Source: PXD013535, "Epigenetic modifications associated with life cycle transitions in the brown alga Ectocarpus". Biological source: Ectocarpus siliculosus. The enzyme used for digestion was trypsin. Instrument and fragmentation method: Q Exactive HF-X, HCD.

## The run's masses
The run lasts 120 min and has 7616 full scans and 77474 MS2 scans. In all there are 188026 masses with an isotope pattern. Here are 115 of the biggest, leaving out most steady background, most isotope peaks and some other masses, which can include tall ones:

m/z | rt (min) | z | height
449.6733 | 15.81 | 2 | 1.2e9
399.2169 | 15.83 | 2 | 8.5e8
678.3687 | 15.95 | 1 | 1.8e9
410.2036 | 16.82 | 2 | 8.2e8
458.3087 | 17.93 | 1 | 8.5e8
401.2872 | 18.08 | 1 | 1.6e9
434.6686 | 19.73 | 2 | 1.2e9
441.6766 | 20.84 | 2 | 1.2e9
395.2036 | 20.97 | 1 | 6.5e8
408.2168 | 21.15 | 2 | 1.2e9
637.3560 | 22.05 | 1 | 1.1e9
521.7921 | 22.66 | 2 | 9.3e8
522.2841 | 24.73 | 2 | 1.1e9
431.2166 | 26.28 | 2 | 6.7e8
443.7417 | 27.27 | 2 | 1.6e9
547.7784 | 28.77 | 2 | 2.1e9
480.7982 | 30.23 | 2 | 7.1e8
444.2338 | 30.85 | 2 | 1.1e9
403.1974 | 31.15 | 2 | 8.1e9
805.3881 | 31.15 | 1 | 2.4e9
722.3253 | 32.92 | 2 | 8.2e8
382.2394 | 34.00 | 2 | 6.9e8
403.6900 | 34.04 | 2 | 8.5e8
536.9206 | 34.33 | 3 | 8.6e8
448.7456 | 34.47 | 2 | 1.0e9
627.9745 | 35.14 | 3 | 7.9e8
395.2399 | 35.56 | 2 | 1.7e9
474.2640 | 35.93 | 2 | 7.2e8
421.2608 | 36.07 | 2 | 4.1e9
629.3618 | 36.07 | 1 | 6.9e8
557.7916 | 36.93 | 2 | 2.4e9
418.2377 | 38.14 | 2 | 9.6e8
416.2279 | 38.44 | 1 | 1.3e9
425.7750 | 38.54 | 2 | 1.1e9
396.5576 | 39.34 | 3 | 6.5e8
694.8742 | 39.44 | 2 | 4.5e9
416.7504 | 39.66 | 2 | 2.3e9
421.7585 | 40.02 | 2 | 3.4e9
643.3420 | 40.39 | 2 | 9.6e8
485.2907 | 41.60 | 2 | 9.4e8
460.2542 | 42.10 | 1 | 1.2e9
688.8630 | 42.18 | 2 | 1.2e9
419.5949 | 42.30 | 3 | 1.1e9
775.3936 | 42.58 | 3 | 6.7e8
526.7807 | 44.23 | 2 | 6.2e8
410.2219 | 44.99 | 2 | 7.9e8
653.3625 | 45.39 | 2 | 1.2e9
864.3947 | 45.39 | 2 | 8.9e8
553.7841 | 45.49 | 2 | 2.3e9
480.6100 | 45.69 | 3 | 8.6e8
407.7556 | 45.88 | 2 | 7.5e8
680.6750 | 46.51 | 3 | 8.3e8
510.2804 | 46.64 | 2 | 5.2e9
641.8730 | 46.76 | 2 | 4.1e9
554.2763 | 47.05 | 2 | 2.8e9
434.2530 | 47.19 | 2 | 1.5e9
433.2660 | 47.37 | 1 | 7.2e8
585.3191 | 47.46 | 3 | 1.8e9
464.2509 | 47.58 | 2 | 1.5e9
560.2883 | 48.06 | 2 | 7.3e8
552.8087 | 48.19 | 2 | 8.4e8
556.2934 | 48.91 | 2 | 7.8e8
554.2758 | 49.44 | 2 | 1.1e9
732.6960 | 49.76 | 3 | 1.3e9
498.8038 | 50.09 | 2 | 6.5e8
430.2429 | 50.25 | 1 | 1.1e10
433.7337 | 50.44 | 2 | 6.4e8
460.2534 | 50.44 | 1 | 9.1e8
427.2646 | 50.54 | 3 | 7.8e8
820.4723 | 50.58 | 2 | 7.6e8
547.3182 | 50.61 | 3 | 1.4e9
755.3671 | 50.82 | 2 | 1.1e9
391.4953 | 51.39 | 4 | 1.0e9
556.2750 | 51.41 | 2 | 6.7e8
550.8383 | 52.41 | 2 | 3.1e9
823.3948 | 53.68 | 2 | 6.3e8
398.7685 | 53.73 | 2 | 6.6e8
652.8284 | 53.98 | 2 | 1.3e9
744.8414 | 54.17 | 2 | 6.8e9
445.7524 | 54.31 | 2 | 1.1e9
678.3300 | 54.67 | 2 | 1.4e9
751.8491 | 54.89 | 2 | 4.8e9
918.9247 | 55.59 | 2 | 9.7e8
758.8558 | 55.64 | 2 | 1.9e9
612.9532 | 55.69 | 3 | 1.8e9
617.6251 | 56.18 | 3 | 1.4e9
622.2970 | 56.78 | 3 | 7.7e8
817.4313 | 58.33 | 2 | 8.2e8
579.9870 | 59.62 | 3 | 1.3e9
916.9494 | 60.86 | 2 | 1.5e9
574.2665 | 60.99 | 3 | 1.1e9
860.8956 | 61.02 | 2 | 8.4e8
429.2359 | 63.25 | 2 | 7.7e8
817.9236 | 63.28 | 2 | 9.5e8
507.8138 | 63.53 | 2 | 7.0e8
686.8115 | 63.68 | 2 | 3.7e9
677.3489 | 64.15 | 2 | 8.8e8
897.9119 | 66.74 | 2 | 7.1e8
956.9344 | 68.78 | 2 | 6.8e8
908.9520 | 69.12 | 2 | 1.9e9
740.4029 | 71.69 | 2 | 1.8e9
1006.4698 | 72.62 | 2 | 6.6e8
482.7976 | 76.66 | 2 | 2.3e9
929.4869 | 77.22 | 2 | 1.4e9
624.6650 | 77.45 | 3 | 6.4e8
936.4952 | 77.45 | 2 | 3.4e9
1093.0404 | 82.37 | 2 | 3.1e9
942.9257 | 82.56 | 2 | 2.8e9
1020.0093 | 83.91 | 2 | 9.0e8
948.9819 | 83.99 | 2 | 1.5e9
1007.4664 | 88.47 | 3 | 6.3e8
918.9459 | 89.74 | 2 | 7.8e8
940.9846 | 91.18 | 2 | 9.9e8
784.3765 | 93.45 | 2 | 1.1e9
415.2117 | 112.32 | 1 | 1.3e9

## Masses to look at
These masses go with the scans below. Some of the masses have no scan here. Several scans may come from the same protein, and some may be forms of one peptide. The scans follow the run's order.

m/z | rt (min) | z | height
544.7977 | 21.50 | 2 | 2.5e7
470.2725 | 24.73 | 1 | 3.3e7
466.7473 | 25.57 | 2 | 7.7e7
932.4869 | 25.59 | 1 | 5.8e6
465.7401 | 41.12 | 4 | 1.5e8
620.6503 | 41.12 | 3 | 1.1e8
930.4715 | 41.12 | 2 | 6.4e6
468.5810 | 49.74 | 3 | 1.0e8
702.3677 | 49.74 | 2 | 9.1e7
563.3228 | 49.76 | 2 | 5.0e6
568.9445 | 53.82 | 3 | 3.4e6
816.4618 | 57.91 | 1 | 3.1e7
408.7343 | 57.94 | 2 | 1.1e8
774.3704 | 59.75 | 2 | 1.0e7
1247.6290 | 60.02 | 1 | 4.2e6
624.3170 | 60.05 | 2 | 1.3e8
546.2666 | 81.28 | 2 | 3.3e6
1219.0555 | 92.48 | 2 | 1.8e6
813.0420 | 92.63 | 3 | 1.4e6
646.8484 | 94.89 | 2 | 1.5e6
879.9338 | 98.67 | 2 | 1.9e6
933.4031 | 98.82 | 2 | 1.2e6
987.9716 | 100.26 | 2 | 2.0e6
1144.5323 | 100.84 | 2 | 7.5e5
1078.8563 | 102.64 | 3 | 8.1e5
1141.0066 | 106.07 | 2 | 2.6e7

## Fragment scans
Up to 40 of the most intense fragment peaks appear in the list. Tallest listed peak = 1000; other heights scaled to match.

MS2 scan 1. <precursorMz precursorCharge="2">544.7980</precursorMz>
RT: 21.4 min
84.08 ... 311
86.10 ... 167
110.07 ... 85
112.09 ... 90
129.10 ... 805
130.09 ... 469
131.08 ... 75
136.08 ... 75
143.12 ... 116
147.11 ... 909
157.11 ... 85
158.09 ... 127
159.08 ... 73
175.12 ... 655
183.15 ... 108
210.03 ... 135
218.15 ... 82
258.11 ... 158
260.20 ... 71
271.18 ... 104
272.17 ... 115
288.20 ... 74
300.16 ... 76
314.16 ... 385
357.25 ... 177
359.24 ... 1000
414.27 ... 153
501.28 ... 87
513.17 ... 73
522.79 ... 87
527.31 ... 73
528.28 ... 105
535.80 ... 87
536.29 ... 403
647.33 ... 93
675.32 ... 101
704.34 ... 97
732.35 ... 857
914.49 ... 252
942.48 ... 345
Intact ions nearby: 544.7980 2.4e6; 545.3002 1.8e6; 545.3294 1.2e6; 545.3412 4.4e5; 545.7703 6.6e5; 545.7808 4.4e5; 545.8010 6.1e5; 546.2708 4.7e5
Ranked matches:
1) RAATTC[+71.0371]GPLK - 0.90
Marked peaks: 147.11 = y1, 260.20 = y2, 357.25 = y3, 414.27 = y4, 501.28 = b5, 675.32 = b6, 732.35 = b7, 942.48 = b9, 129.10 = y1-H2O, 130.09 = y1-NH3, 914.49 = y9-H2O, 647.33 = a6, 535.80 = prec-H2O^2+, 536.29 = prec-NH3^2+, 84.08 = Imm-K-NH3, 86.10 = Imm-L/I, 112.09 = Imm-R-NH3

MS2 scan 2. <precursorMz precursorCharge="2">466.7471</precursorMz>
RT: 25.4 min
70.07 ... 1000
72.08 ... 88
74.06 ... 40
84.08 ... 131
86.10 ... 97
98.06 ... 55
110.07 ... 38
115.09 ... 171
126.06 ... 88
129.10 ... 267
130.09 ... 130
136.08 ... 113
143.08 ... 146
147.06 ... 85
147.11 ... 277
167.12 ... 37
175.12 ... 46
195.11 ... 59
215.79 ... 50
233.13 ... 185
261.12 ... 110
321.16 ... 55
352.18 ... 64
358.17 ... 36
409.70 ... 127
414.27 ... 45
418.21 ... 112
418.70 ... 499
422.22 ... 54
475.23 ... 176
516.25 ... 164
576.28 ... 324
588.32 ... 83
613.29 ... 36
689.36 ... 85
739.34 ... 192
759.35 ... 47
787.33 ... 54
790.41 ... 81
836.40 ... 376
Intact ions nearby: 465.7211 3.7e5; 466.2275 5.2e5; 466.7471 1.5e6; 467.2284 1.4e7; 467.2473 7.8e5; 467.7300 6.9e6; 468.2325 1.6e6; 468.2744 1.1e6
Ranked matches:
1) AATTC[+71.0371]GPLK - 0.90
Marked peaks: 147.11 = y1, 414.27 = y4, 588.32 = y5, 689.36 = y6, 790.41 = y7, 143.08 = b2, 129.10 = y1-H2O, 130.09 = y1-NH3, 422.22 = y8-H2O^2+, 115.09 = a2, 70.07 = Imm-P, 74.06 = Imm-T, 84.08 = Imm-K-NH3, 86.10 = Imm-L/I

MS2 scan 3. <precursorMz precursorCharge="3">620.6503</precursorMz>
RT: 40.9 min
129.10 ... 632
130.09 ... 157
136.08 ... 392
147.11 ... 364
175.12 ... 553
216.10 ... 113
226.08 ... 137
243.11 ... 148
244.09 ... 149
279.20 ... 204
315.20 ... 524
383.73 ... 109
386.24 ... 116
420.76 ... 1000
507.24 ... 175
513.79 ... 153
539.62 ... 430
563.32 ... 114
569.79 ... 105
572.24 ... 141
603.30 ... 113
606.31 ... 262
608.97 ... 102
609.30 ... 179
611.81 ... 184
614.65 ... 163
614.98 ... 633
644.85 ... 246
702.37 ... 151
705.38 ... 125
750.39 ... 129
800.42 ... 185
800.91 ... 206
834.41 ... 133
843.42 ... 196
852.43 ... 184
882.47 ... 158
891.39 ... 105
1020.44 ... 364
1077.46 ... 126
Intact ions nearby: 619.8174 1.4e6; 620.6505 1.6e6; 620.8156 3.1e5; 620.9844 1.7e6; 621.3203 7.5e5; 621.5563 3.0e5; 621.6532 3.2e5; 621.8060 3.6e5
Ranked matches:
1) NEGRDYVGEGPEILRR - 0.99
Marked peaks: 175.12 = y1, 279.20 = y4^2+, 420.76 = y7^2+, 513.79 = y9^2+, 563.32 = y10^2+, 644.85 = y11^2+, 702.37 = y12^2+, 539.62 = y14^3+, 244.09 = b2, 572.24 = b5, 891.39 = b8, 1020.44 = b9, 1077.46 = b10, 843.42 = b15^2+, 383.73 = y6-NH3^2+, 800.42 = y14-NH3^2+, 226.08 = b2-H2O, 834.41 = b15-H2O^2+, 216.10 = a2, 614.65 = prec-H2O^3+, 614.98 = prec-NH3^3+, 136.08 = Imm-Y

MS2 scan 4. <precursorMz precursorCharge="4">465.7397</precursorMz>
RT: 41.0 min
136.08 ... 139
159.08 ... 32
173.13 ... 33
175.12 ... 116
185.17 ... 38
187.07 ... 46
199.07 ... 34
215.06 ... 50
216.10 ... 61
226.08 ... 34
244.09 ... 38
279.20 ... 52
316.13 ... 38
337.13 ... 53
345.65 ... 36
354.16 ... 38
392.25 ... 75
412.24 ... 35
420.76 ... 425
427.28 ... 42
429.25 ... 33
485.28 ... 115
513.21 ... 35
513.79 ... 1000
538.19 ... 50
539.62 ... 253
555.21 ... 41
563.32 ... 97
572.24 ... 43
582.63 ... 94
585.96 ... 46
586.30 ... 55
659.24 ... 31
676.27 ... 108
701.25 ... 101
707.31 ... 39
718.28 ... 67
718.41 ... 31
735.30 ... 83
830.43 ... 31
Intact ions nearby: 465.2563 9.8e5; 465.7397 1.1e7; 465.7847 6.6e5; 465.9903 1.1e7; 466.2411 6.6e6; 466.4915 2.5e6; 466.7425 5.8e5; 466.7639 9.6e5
Same neutral mass as scan 3, at another charge and at about the same time. Recurring here: that scan's b2, b5, y1, y4^2+, y7^2+, y9^2+, y10^2+ and y14^3+.
Ranked matches:
1) NEGRDYVGEGPEILRR - 0.99
Marked peaks: 175.12 = y1, 279.20 = y4^2+, 392.25 = y6^2+, 420.76 = y7^2+, 485.28 = y8^2+, 513.79 = y9^2+, 563.32 = y10^2+, 539.62 = y14^3+, 582.63 = y15^3+, 244.09 = b2, 572.24 = b5, 735.30 = b6, 427.28 = y3-NH3, 412.24 = y7-NH3^2+, 226.08 = b2-H2O, 555.21 = b5-NH3, 718.28 = b6-NH3, 216.10 = a2, 707.31 = a6, 159.08 = internal EG-CO, 187.07 = internal EG, 136.08 = Imm-Y

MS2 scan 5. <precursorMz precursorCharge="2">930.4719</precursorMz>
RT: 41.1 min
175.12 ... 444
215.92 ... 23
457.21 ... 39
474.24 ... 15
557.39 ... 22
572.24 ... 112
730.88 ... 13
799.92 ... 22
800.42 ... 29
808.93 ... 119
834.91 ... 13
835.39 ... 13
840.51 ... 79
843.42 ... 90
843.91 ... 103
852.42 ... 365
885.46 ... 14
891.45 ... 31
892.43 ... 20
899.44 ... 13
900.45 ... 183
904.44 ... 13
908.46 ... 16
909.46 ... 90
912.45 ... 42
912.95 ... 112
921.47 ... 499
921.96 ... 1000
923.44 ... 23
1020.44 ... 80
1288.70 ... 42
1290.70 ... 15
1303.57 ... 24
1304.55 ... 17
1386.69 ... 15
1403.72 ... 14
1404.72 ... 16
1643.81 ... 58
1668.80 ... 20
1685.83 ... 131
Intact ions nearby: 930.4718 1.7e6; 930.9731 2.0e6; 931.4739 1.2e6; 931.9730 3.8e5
The same neutral mass as scan 3, at another charge and at about the same time. The peaks in common include scan 3's b5, b9, b15^2+ and y1.
Ranked matches:
1) NEGRDYVGEGPEILRR - 0.90
Marked peaks: 175.12 = y1, 557.39 = y4, 840.51 = y7, 1288.70 = y11, 1403.72 = y12, 808.93 = y14^2+, 457.21 = b4, 572.24 = b5, 1020.44 = b9, 1685.83 = b15, 843.42 = b15^2+, 799.92 = y14-H2O^2+, 800.42 = y14-NH3^2+, 1668.80 = b15-NH3, 834.91 = b15-NH3^2+, 921.47 = prec-H2O^2+, 921.96 = prec-NH3^2+, 843.91 = b15^2+ 13C, 1404.72 = y12 13C

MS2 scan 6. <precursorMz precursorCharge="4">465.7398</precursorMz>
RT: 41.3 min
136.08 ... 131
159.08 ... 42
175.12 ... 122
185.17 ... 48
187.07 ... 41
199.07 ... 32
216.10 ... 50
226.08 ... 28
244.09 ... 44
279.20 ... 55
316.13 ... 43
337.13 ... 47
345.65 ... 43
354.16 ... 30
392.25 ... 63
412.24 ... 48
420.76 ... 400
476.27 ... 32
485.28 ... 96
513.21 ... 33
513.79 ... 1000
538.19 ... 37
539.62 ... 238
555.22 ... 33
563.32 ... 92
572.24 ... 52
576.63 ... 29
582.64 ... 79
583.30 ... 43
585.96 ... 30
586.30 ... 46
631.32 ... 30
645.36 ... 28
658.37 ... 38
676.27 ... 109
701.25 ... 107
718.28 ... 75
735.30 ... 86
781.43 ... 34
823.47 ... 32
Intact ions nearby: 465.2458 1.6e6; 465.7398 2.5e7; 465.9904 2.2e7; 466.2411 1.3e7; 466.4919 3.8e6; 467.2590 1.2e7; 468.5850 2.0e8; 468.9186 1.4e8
The same precursor as scan 4 and at about the same time. The peaks in common include scan 4's y4^2+, y6^2+, y7^2+, y8^2+, y9^2+, y10^2+, y14^3+ and y15^3+.
Ranked matches:
1) NEGRDYVGEGPEILRR - 0.99
Marked peaks: 175.12 = y1, 279.20 = y4^2+, 392.25 = y6^2+, 420.76 = y7^2+, 485.28 = y8^2+, 513.79 = y9^2+, 563.32 = y10^2+, 539.62 = y14^3+, 582.64 = y15^3+, 244.09 = b2, 572.24 = b5, 735.30 = b6, 823.47 = y7-NH3, 412.24 = y7-NH3^2+, 476.27 = y8-H2O^2+, 226.08 = b2-H2O, 555.22 = b5-NH3, 718.28 = b6-NH3, 216.10 = a2, 159.08 = internal EG-CO, 187.07 = internal EG, 136.08 = Imm-Y

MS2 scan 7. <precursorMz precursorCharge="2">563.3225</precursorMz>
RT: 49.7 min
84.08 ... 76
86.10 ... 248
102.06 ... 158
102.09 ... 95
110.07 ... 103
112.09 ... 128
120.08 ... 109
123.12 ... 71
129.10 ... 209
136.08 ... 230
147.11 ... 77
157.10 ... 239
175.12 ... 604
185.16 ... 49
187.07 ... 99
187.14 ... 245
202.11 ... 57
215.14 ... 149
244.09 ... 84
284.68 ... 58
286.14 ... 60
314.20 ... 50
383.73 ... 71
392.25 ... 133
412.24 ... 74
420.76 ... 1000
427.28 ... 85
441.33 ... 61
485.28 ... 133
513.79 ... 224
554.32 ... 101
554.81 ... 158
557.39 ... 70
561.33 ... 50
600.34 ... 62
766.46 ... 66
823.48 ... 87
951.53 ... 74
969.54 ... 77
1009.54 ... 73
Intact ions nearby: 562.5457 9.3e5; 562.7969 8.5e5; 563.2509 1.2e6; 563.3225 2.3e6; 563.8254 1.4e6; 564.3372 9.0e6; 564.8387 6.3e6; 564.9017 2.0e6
Against scan 3, the neutral mass is about 734.30 Da lighter. The peaks in common include scan 3's y1, y7^2+ and y9^2+. Moved by the same mass: scan 3's b8 to 157.10 (b2 here), b9 to 286.14 (b3 here).
Ranked matches:
1) VGEGPEILRR - 0.99
Marked peaks: 175.12 = y1, 557.39 = y4, 392.25 = y6^2+, 420.76 = y7^2+, 969.54 = y8, 485.28 = y8^2+, 513.79 = y9^2+, 157.10 = b2, 286.14 = b3, 951.53 = b9, 427.28 = y3-NH3, 766.46 = y6-NH3, 383.73 = y6-NH3^2+, 823.48 = y7-NH3, 412.24 = y7-NH3^2+, 1009.54 = y9-NH3, 129.10 = a2, 554.32 = prec-H2O^2+, 554.81 = prec-NH3^2+, 187.07 = internal GE, 244.09 = internal GEG, 86.10 = Imm-L/I, 102.06 = Imm-E, 112.09 = Imm-R-NH3

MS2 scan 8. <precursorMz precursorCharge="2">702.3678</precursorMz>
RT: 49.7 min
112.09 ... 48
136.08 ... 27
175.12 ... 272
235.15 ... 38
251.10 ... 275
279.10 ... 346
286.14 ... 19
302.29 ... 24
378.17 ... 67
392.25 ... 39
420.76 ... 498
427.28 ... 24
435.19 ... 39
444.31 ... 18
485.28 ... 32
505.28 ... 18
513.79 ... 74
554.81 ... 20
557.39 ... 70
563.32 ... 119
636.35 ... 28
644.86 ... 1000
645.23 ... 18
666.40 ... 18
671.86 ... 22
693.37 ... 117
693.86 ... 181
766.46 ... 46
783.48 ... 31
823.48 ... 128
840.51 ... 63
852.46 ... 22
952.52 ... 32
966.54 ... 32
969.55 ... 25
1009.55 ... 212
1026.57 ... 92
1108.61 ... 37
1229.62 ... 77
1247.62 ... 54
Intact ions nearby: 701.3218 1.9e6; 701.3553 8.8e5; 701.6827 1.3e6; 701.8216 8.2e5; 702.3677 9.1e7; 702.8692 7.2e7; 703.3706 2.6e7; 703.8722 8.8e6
Compared with scan 7, the neutral mass is about 278.09 Da heavier. The two peak together, so the shorter may have broken off the longer in the ion source. Shared peaks include scan 7's y1, y4, y6^2+, y7^2+, y8, y8^2+ and y9^2+. Shifted by that mass: that scan's b2 to 435.19 (b4 here), b9 to 1229.62 (b11 here).
Ranked matches:
1) DYVGEGPEILRR - 0.99
Marked peaks: 175.12 = y1, 444.31 = y3, 557.39 = y4, 783.48 = y6, 392.25 = y6^2+, 840.51 = y7, 420.76 = y7^2+, 969.55 = y8, 485.28 = y8^2+, 1026.57 = y9, 513.79 = y9^2+, 563.32 = y10^2+, 644.86 = y11^2+, 279.10 = b2, 378.17 = b3, 435.19 = b4, 1229.62 = b11, 427.28 = y3-NH3, 766.46 = y6-NH3, 823.48 = y7-NH3, 952.52 = y8-NH3, 1009.55 = y9-NH3, 505.28 = y9-NH3^2+, 1108.61 = y10-NH3, 554.81 = y10-NH3^2+, 636.35 = y11-NH3^2+, 251.10 = a2, 693.37 = prec-H2O^2+, 693.86 = prec-NH3^2+, 286.14 = internal VGE, 112.09 = Imm-R-NH3, 136.08 = Imm-Y

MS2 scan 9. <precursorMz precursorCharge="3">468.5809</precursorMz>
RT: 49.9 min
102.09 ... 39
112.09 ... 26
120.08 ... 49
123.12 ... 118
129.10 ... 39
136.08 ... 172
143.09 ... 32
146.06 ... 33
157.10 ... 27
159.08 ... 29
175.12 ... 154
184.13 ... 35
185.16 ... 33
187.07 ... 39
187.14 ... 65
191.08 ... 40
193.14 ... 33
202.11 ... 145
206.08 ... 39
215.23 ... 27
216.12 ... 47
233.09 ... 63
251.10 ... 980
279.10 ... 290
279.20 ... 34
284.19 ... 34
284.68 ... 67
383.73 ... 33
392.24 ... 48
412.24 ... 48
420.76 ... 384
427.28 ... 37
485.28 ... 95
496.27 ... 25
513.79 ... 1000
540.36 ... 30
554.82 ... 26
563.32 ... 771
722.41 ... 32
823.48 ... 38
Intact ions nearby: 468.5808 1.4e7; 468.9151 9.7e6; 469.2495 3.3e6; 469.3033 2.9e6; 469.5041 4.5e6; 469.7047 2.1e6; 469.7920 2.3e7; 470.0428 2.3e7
The same neutral mass as scan 8, in a different charge state and at about the same time. The peaks in common include scan 8's b2, y1, y6^2+, y7^2+, y8^2+, y9^2+ and y10^2+.
Ranked matches:
1) DYVGEGPEILRR - 0.99
Marked peaks: 175.12 = y1, 279.20 = y4^2+, 392.24 = y6^2+, 420.76 = y7^2+, 485.28 = y8^2+, 513.79 = y9^2+, 563.32 = y10^2+, 279.10 = b2, 427.28 = y3-NH3, 540.36 = y4-NH3, 383.73 = y6-NH3^2+, 823.48 = y7-NH3, 412.24 = y7-NH3^2+, 251.10 = a2, 129.10 = internal VG-CO, 157.10 = internal VG, 159.08 = internal GE-CO, 187.07 = internal GE, 112.09 = Imm-R-NH3, 136.08 = Imm-Y

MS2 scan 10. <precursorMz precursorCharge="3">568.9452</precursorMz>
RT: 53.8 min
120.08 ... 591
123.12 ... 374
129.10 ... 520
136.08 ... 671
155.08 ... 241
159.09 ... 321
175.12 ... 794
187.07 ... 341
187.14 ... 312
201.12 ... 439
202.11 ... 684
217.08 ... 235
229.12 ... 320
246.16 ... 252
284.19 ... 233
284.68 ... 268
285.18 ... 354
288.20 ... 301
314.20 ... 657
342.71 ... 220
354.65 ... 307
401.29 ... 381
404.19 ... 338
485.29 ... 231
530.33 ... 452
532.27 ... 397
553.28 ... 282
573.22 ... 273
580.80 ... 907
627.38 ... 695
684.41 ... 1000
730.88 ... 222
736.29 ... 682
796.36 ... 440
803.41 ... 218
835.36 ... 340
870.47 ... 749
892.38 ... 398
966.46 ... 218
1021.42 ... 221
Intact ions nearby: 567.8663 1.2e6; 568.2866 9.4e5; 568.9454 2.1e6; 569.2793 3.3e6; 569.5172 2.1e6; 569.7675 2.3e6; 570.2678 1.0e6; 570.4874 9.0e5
Ranked matches:
1) N[+0.9840]EGRDYVGEGPEILR - 0.98
Marked peaks: 175.12 = y1, 288.20 = y2, 401.29 = y3, 530.33 = y4, 627.38 = y5, 314.20 = y5^2+, 684.41 = y6, 342.71 = y6^2+, 870.47 = y8, 730.88 = y13^2+, 573.22 = b5, 736.29 = b6, 835.36 = b7, 892.38 = b8, 1021.42 = b9, 217.08 = a2, 155.08 = internal GP, 187.07 = internal EG, 136.08 = Imm-Y

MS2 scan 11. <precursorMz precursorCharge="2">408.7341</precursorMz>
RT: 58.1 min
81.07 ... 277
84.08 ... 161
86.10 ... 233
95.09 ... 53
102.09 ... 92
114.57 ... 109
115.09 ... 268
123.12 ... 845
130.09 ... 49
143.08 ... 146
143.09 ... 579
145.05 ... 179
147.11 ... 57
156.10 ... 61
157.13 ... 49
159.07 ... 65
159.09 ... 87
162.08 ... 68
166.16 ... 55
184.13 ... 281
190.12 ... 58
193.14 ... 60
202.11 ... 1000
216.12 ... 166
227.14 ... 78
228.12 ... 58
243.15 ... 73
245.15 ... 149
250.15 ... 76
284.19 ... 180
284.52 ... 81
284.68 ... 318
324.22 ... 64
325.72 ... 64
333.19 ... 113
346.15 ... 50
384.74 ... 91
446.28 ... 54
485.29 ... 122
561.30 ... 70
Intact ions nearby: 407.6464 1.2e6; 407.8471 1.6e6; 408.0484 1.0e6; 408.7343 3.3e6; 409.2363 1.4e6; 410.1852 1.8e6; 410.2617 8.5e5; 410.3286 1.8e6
Ranked matches:
1) AALDLWK - 0.99
Marked peaks: 147.11 = y1, 333.19 = y2, 446.28 = y3, 561.30 = y4, 143.08 = b2, 130.09 = y1-NH3, 115.09 = a2, 84.08 = Imm-K-NH3, 86.10 = Imm-L/I, 159.09 = Imm-W

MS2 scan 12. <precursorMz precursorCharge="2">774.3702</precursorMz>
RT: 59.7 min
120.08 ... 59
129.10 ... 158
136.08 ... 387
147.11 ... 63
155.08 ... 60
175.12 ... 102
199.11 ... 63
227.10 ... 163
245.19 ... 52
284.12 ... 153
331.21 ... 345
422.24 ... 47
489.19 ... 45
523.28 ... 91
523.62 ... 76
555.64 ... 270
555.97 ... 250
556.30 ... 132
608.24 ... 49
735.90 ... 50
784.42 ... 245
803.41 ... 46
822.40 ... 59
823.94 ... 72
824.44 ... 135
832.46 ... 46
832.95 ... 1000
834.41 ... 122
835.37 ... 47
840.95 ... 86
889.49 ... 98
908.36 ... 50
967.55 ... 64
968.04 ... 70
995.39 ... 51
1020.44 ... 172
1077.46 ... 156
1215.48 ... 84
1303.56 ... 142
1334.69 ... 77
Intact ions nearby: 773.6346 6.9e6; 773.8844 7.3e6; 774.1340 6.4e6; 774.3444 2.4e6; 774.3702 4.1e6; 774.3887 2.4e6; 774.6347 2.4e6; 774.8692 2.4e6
Ranked matches:
1) NEGRDYVGEGPEIL - 0.60
2) anything else - 0.40
Marked peaks: 245.19 = y2, 1020.44 = b9, 1077.46 = b10, 1303.56 = b12, 136.08 = Imm-Y

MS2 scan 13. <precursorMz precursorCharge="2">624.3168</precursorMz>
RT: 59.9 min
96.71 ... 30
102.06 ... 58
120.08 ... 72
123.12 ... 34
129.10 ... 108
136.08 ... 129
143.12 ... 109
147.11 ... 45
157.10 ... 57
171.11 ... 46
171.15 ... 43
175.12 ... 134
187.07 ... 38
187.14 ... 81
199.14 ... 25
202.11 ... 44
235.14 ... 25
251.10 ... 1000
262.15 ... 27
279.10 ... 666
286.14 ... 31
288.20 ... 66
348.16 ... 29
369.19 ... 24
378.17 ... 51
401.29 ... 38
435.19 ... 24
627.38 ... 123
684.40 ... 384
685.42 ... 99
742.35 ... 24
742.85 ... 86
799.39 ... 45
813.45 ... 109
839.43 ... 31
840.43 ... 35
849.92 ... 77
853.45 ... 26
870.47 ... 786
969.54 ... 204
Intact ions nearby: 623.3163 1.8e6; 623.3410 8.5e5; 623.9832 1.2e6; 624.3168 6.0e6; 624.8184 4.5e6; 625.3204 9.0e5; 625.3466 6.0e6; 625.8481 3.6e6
Against scan 8, this peptide measures about 156.10 Da lighter. Recurring here: scan 8's b2, b3, b4 and y1. Shifted by that mass: that scan's y3 to 288.20 (y2 here), y4 to 401.29 (y3 here), y6 to 627.38 (y5 here), y7 to 684.40 (y6 here), y8 to 813.45 (y7 here).
Ranked matches:
1) DYVGEGPEILR - 0.99
Marked peaks: 175.12 = y1, 288.20 = y2, 401.29 = y3, 627.38 = y5, 684.40 = y6, 813.45 = y7, 870.47 = y8, 969.54 = y9, 279.10 = b2, 378.17 = b3, 435.19 = b4, 853.45 = y8-NH3, 251.10 = a2, 129.10 = internal VG-CO, 157.10 = internal VG, 187.07 = internal GE, 286.14 = internal VGE, 102.06 = Imm-E, 136.08 = Imm-Y

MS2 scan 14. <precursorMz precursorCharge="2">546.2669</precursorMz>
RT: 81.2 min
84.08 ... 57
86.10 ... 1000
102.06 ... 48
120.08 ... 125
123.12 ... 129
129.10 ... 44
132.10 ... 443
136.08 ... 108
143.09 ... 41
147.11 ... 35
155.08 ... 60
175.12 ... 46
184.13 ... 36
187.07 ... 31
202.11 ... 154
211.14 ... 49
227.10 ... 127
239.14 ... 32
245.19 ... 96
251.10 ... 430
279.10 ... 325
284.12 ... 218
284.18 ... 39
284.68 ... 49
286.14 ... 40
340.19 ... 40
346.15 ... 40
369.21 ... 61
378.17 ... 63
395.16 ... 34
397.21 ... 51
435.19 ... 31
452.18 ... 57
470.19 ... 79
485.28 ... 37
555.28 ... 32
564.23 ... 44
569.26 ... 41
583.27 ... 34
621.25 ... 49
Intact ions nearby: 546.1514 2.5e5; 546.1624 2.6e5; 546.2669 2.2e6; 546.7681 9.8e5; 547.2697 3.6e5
Against scan 13, the neutral mass is about 156.10 Da lighter. The peaks in common include that scan's b2, b3 and b4. Shifted by that mass: scan 13's y2 to 132.10 (y1 here), y3 to 245.19 (y2 here).
Ranked matches:
1) DYVGEGPEIL - 0.99
Marked peaks: 132.10 = y1, 245.19 = y2, 279.10 = b2, 378.17 = b3, 435.19 = b4, 564.23 = b5, 621.25 = b6, 251.10 = a2, 155.08 = internal GP, 187.07 = internal GE, 227.10 = internal PE, 284.12 = internal EGP, 286.14 = internal VGE, 340.19 = internal PEI, 397.21 = internal GPEI, 86.10 = Imm-L/I, 102.06 = Imm-E, 136.08 = Imm-Y

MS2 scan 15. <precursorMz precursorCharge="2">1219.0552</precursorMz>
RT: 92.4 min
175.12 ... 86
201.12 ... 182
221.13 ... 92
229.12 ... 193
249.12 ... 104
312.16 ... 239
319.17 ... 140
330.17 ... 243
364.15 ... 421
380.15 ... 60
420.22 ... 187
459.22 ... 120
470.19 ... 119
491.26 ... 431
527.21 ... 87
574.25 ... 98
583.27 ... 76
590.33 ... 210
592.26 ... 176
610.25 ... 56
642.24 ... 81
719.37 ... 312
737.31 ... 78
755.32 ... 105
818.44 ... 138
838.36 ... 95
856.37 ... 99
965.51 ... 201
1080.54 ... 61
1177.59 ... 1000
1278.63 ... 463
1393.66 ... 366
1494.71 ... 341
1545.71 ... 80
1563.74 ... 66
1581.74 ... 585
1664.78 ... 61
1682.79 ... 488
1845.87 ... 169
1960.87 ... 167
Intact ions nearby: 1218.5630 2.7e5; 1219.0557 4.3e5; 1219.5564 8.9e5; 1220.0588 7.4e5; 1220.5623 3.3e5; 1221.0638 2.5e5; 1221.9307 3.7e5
Ranked matches:
1) DITFDYTSTDTPDFVEVATGSR - 0.99
Marked peaks: 175.12 = y1, 319.17 = y3, 420.22 = y4, 491.26 = y5, 590.33 = y6, 719.37 = y7, 818.44 = y8, 965.51 = y9, 1080.54 = y10, 1177.59 = y11, 1278.63 = y12, 1393.66 = y13, 1494.71 = y14, 1581.74 = y15, 1682.79 = y16, 1845.87 = y17, 1960.87 = y18, 229.12 = b2, 330.17 = b3, 592.26 = b5, 755.32 = b6, 856.37 = b7, 1563.74 = y15-H2O, 1664.78 = y16-H2O, 312.16 = b3-H2O, 459.22 = b4-H2O, 574.25 = b5-H2O, 737.31 = b6-H2O, 838.36 = b7-H2O, 201.12 = a2, 221.13 = internal TF-CO, 249.12 = internal TF, 364.15 = internal TFD, 380.15 = internal DYT, 527.21 = internal TFDY

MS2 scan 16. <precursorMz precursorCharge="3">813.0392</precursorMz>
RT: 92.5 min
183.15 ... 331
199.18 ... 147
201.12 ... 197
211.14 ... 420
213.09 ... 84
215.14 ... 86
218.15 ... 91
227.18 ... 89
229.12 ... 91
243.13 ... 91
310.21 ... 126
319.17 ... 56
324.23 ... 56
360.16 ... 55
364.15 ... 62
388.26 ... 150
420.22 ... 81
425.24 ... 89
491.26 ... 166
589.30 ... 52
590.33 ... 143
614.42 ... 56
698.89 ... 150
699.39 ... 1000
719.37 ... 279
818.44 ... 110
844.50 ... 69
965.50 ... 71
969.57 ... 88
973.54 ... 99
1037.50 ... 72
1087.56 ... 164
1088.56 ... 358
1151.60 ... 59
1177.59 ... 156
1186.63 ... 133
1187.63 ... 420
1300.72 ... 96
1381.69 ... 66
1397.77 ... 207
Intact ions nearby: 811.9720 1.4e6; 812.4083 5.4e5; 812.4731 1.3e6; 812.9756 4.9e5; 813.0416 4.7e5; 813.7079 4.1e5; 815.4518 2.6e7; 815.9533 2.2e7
The same neutral mass as scan 15, in a different charge state and at about the same time. Recurring here: scan 15's y3, y4, y5, y6, y7, y8, y9 and y11.
Ranked matches:
1) DITFDYTSTDTPDFVEVATGSR - 0.90
Marked peaks: 319.17 = y3, 420.22 = y4, 491.26 = y5, 590.33 = y6, 719.37 = y7, 818.44 = y8, 965.50 = y9, 1177.59 = y11, 589.30 = y11^2+, 229.12 = b2, 201.12 = a2, 360.16 = internal PDF, 364.15 = internal TFD
Likely co-fragmented peptide: LLPLVDENDLIGLAK [z=2] - 218.15 = y2, 227.18 = b2, 324.23 = b3, 388.26 = y4, 614.42 = y6, 1087.56 = y10, 1186.63 = y11

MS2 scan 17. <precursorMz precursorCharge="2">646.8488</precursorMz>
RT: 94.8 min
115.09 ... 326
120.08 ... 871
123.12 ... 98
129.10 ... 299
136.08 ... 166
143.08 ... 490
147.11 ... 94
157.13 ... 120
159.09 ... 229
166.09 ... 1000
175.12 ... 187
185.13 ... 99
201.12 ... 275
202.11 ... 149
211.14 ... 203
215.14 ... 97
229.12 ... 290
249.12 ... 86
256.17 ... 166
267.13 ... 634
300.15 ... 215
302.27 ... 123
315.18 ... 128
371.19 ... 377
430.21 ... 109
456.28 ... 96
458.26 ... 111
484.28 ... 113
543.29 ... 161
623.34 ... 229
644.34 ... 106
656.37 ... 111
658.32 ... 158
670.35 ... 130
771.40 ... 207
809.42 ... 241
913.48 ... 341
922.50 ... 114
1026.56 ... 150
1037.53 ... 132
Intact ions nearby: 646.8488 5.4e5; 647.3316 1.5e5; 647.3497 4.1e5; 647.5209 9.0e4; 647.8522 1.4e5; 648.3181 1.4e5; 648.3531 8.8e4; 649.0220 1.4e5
Compared with scan 11, the neutral mass is about 476.23 Da heavier. Recurring here: scan 11's b2. Moved by the same mass: that scan's y1 to 623.34 (y5 here), y2 to 809.42 (y6 here), y3 to 922.50 (y7 here), y4 to 1037.53 (y8 here).
Ranked matches:
1) AALDLWKDITF - 0.99
Marked peaks: 166.09 = y1, 267.13 = y2, 623.34 = y5, 809.42 = y6, 922.50 = y7, 1037.53 = y8, 143.08 = b2, 256.17 = b3, 371.19 = b4, 484.28 = b5, 670.35 = b6, 913.48 = b8, 1026.56 = b9, 249.12 = y2-H2O, 115.09 = a2, 456.28 = a5, 157.13 = internal AL-CO, 185.13 = internal AL, 201.12 = internal LD-CO, 215.14 = internal IT, 229.12 = internal LD, 300.15 = internal ALD, 315.18 = internal WK, 430.21 = internal WKD, 458.26 = internal KDIT, 543.29 = internal DLWK, 120.08 = Imm-F, 159.09 = Imm-W

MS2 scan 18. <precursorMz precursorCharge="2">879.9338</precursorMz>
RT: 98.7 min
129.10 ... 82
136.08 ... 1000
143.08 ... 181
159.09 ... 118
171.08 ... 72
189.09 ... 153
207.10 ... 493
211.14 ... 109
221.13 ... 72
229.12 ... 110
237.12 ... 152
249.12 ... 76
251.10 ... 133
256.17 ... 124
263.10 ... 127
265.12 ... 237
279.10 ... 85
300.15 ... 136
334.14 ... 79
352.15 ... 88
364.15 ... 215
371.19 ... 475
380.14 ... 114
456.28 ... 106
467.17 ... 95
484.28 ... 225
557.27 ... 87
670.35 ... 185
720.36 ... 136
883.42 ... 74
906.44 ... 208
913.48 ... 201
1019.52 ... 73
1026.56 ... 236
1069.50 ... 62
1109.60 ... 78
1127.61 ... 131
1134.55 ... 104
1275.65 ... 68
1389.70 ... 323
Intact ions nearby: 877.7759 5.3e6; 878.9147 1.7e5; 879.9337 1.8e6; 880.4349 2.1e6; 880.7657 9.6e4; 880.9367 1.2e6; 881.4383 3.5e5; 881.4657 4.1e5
Compared with scan 17, this peptide measures about 466.17 Da heavier. Shared peaks include that scan's b2, b3, b4, b5, b6, b8 and b9.
Ranked matches:
1) AALDLWKDITFDYTS - 0.99
Marked peaks: 207.10 = y2, 143.08 = b2, 256.17 = b3, 371.19 = b4, 484.28 = b5, 670.35 = b6, 913.48 = b8, 1026.56 = b9, 1127.61 = b10, 1389.70 = b12, 189.09 = y2-H2O, 352.15 = y3-H2O, 467.17 = y4-H2O, 1109.60 = b10-H2O, 456.28 = a5, 221.13 = internal TF-CO, 229.12 = internal LD, 237.12 = internal YT-CO, 249.12 = internal TF, 251.10 = internal DY-CO, 263.10 = internal FD, 265.12 = internal YT, 279.10 = internal DY, 300.15 = internal ALD, 364.15 = internal TFD, 380.14 = internal DYT, 136.08 = Imm-Y, 159.09 = Imm-W

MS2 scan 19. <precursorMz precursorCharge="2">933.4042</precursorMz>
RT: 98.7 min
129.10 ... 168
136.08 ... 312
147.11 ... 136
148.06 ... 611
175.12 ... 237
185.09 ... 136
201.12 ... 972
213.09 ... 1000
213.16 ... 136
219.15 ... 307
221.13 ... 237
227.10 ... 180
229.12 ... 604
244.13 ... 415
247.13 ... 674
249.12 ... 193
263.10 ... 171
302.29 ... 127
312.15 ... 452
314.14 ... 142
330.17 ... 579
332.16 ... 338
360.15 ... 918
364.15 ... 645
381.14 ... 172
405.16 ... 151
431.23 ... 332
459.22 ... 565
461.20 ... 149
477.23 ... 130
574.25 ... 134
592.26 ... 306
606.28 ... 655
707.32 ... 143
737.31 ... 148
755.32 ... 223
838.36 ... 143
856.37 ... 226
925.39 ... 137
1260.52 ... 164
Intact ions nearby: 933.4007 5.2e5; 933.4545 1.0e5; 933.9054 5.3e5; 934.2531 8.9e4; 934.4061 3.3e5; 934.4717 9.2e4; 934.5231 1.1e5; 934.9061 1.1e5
Against scan 15, the neutral mass is about 571.30 Da lighter. Shared peaks include that scan's b2, b3, b5, b6 and b7. Shifted by that mass: that scan's y11 to 606.28 (y5 here), y12 to 707.32 (y6 here).
Ranked matches:
1) DITFDYTSTDTPDFVE - 0.99
Marked peaks: 148.06 = y1, 247.13 = y2, 606.28 = y5, 707.32 = y6, 229.12 = b2, 330.17 = b3, 477.23 = b4, 592.26 = b5, 755.32 = b6, 856.37 = b7, 1260.52 = b11, 312.15 = b3-H2O, 459.22 = b4-H2O, 574.25 = b5-H2O, 737.31 = b6-H2O, 838.36 = b7-H2O, 925.39 = b8-H2O, 201.12 = a2, 185.09 = internal PD-CO, 213.09 = internal PD, 221.13 = internal TF-CO, 249.12 = internal TF, 263.10 = internal FD, 314.14 = internal DTP, 360.15 = internal PDF, 364.15 = internal TFD, 405.16 = internal TSTD, 461.20 = internal TPDF, 136.08 = Imm-Y

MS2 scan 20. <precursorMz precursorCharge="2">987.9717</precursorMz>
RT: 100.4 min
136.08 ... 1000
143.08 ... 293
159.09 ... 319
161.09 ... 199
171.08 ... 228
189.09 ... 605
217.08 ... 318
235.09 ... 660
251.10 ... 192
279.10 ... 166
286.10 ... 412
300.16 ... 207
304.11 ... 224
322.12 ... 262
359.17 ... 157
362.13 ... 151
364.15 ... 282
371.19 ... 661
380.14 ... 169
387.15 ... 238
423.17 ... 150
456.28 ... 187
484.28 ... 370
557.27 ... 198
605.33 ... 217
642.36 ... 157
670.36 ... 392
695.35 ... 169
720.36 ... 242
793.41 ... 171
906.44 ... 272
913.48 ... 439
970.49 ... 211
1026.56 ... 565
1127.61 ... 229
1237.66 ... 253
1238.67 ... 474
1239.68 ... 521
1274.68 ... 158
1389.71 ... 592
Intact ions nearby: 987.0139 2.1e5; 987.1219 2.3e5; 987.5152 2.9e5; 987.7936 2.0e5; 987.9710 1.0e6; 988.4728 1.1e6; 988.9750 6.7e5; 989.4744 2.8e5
Relative to scan 18, the neutral mass is about 216.08 Da heavier. Recurring here: that scan's b2, b4, b5, b6, b8, b9, b10 and b12. Shifted by that mass: scan 18's y2 to 423.17 (y4 here).
Ranked matches:
1) AALDLWKDITFDYTSTD - 0.99
Marked peaks: 235.09 = y2, 322.12 = y3, 423.17 = y4, 143.08 = b2, 371.19 = b4, 484.28 = b5, 670.36 = b6, 913.48 = b8, 1026.56 = b9, 1127.61 = b10, 1274.68 = b11, 1389.71 = b12, 695.35 = b12^2+, 217.08 = y2-H2O, 304.11 = y3-H2O, 456.28 = a5, 642.36 = a6, 161.09 = internal TS-CO, 171.08 = internal TS-H2O, 189.09 = internal TS, 251.10 = internal DY-CO, 279.10 = internal DY, 300.16 = internal ALD, 362.13 = internal DYT-H2O, 364.15 = internal TFD, 380.14 = internal DYT, 136.08 = Imm-Y, 159.09 = Imm-W

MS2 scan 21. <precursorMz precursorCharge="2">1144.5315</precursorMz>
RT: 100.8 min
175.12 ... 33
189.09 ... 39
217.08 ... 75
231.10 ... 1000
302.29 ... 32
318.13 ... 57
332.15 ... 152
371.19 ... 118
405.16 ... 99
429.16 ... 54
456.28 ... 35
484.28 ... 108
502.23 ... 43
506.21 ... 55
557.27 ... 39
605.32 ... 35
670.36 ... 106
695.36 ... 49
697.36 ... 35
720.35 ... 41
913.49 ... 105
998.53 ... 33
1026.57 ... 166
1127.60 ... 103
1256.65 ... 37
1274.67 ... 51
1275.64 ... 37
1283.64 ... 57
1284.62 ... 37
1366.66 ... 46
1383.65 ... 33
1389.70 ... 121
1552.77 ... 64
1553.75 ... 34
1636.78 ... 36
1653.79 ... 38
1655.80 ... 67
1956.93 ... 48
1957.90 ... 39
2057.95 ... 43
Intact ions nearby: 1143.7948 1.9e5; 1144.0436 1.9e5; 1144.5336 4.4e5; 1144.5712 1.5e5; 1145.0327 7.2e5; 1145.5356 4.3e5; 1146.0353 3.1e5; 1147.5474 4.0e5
Compared with scan 20, this peptide measures about 313.12 Da heavier. The peaks in common include that scan's b5, b6, b8, b9, b10, b11, b12 and b12^2+.
Ranked matches:
1) AALDLWKDITFDYTSTDTPD - 0.99
Marked peaks: 231.10 = y2, 332.15 = y3, 371.19 = b4, 484.28 = b5, 670.36 = b6, 913.49 = b8, 1026.57 = b9, 1127.60 = b10, 1274.67 = b11, 1389.70 = b12, 695.36 = b12^2+, 1552.77 = b13, 1653.79 = b14, 1956.93 = b17, 2057.95 = b18, 429.16 = y4-H2O, 1256.65 = b11-H2O, 1636.78 = b14-NH3, 456.28 = a5, 189.09 = internal TS, 217.08 = internal TD, 318.13 = internal TDT, 405.16 = internal TSTD

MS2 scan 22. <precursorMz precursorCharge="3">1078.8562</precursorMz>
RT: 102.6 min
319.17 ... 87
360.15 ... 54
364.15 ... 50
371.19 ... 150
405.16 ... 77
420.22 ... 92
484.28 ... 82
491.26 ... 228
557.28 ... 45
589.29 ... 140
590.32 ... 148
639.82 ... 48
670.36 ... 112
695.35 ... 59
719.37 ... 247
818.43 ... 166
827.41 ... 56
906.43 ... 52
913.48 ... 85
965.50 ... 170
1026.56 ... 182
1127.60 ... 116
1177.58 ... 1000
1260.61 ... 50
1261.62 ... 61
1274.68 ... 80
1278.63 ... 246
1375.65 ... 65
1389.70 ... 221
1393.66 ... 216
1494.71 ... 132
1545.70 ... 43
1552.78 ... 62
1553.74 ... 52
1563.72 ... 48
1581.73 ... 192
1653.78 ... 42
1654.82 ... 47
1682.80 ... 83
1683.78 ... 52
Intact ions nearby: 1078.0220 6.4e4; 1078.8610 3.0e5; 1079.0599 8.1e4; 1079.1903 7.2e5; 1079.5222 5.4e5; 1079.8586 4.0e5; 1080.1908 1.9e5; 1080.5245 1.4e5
Against scan 15, the neutral mass is about 797.45 Da heavier. The peaks in common include that scan's y8, y9, y11, y12, y13, y14, y15 and y16. Shifted by that mass: scan 15's b2 to 1026.56 (b9 here), b3 to 1127.60 (b10 here), b5 to 1389.70 (b12 here), b6 to 1552.78 (b13 here).
Ranked matches:
1) AALDLWKDITFDYTSTDTPDFVEVATGSR - 0.99
Marked peaks: 319.17 = y3, 420.22 = y4, 491.26 = y5, 590.32 = y6, 719.37 = y7, 818.43 = y8, 965.50 = y9, 1177.58 = y11, 589.29 = y11^2+, 1278.63 = y12, 639.82 = y12^2+, 1393.66 = y13, 1494.71 = y14, 1581.73 = y15, 1682.80 = y16, 371.19 = b4, 484.28 = b5, 670.36 = b6, 913.48 = b8, 1026.56 = b9, 1127.60 = b10, 1274.68 = b11, 1389.70 = b12, 695.35 = b12^2+, 1552.78 = b13, 827.41 = b14^2+, 1260.61 = y12-H2O, 1375.65 = y13-H2O, 1563.72 = y15-H2O, 360.15 = internal PDF, 364.15 = internal TFD, 405.16 = internal TSTD, 1261.62 = y12-H2O 13C

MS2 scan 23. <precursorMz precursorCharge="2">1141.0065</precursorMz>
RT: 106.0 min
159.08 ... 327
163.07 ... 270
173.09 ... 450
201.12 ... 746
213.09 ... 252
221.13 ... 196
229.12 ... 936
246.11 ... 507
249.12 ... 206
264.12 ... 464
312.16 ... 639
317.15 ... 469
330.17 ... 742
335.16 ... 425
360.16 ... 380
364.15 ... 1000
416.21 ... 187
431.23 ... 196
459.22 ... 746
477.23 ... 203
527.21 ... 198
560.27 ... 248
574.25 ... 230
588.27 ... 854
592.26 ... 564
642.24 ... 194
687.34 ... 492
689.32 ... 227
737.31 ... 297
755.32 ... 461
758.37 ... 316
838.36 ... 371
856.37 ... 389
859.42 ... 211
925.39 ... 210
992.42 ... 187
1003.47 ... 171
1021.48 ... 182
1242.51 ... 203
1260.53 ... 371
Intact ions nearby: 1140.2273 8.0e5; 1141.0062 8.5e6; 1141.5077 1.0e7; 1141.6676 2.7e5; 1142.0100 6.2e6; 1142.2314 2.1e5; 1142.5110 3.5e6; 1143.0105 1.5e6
Compared with scan 16, this peptide measures about 156.10 Da lighter. The peaks in common include that scan's b2. Moved by the same mass: that scan's y3 to 163.07 (y2 here), y4 to 264.12 (y3 here), y5 to 335.16 (y4 here), y11 to 1021.48 (y10 here).
Ranked matches:
1) DITFDYTSTDTPDFVEVATGS - 0.99
Marked peaks: 163.07 = y2, 264.12 = y3, 335.16 = y4, 1021.48 = y10, 229.12 = b2, 330.17 = b3, 477.23 = b4, 592.26 = b5, 755.32 = b6, 856.37 = b7, 1260.53 = b11, 246.11 = y3-H2O, 317.15 = y4-H2O, 416.21 = y5-H2O, 1003.47 = y10-H2O, 312.16 = b3-H2O, 459.22 = b4-H2O, 574.25 = b5-H2O, 737.31 = b6-H2O, 838.36 = b7-H2O, 925.39 = b8-H2O, 1242.51 = b11-H2O, 201.12 = a2, 159.08 = internal TG, 173.09 = internal AT, 213.09 = internal PD, 221.13 = internal TF-CO, 249.12 = internal TF, 360.16 = internal PDF, 364.15 = internal TFD, 527.21 = internal TFDY, 588.27 = internal PDFVE, 687.34 = internal PDFVEV

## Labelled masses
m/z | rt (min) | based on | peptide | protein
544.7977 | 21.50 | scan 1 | RAATTC[+71.0371]GPLK | rbcL
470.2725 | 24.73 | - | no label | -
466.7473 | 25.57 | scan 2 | AATTC[+71.0371]GPLK | rbcL
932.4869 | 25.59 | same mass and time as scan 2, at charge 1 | AATTC[+71.0371]GPLK | rbcL
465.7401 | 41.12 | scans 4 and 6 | NEGRDYVGEGPEILRR | rbcL
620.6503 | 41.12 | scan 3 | NEGRDYVGEGPEILRR | rbcL
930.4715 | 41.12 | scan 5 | NEGRDYVGEGPEILRR | rbcL
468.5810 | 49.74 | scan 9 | DYVGEGPEILRR | rbcL
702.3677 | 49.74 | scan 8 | DYVGEGPEILRR | rbcL
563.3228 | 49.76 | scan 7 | VGEGPEILRR | rbcL
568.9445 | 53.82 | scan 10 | N[+0.9840]EGRDYVGEGPEILR | rbcL
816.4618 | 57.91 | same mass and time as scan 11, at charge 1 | AALDLWK | rbcL
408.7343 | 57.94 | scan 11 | AALDLWK | rbcL
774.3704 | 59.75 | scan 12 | NEGRDYVGEGPEIL (uncertain) | rbcL, if the peptide is right
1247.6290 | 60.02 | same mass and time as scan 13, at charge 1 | DYVGEGPEILR | rbcL
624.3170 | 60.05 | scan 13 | DYVGEGPEILR | rbcL
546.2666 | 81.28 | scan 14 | DYVGEGPEIL | rbcL
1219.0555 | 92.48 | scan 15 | DITFDYTSTDTPDFVEVATGSR | rbcL
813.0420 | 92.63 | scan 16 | DITFDYTSTDTPDFVEVATGSR | rbcL
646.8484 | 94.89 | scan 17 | AALDLWKDITF | rbcL
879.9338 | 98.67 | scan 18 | AALDLWKDITFDYTS | rbcL
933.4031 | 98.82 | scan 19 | DITFDYTSTDTPDFVE | rbcL
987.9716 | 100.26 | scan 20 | AALDLWKDITFDYTSTD | rbcL
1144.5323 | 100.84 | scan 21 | AALDLWKDITFDYTSTDTPD | rbcL
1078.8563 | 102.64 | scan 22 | AALDLWKDITFDYTSTDTPDFVEVATGSR | rbcL
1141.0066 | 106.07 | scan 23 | DITFDYTSTDTPDFVEVATGS | rbcL

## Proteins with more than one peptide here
- Scans 1, 2, 3, 4, 5, 6, 7, 8, 9, 10, 11, 13, 14, 15, 16, 17, 18, 19, 20, 21, 22 and 23: 17 peptides of Ribulose bisphosphate carboxylase large chain (rbcL, D1J7D6). These scans cover residues 435-488 of its 488 residues. Scan 12 may belong here too.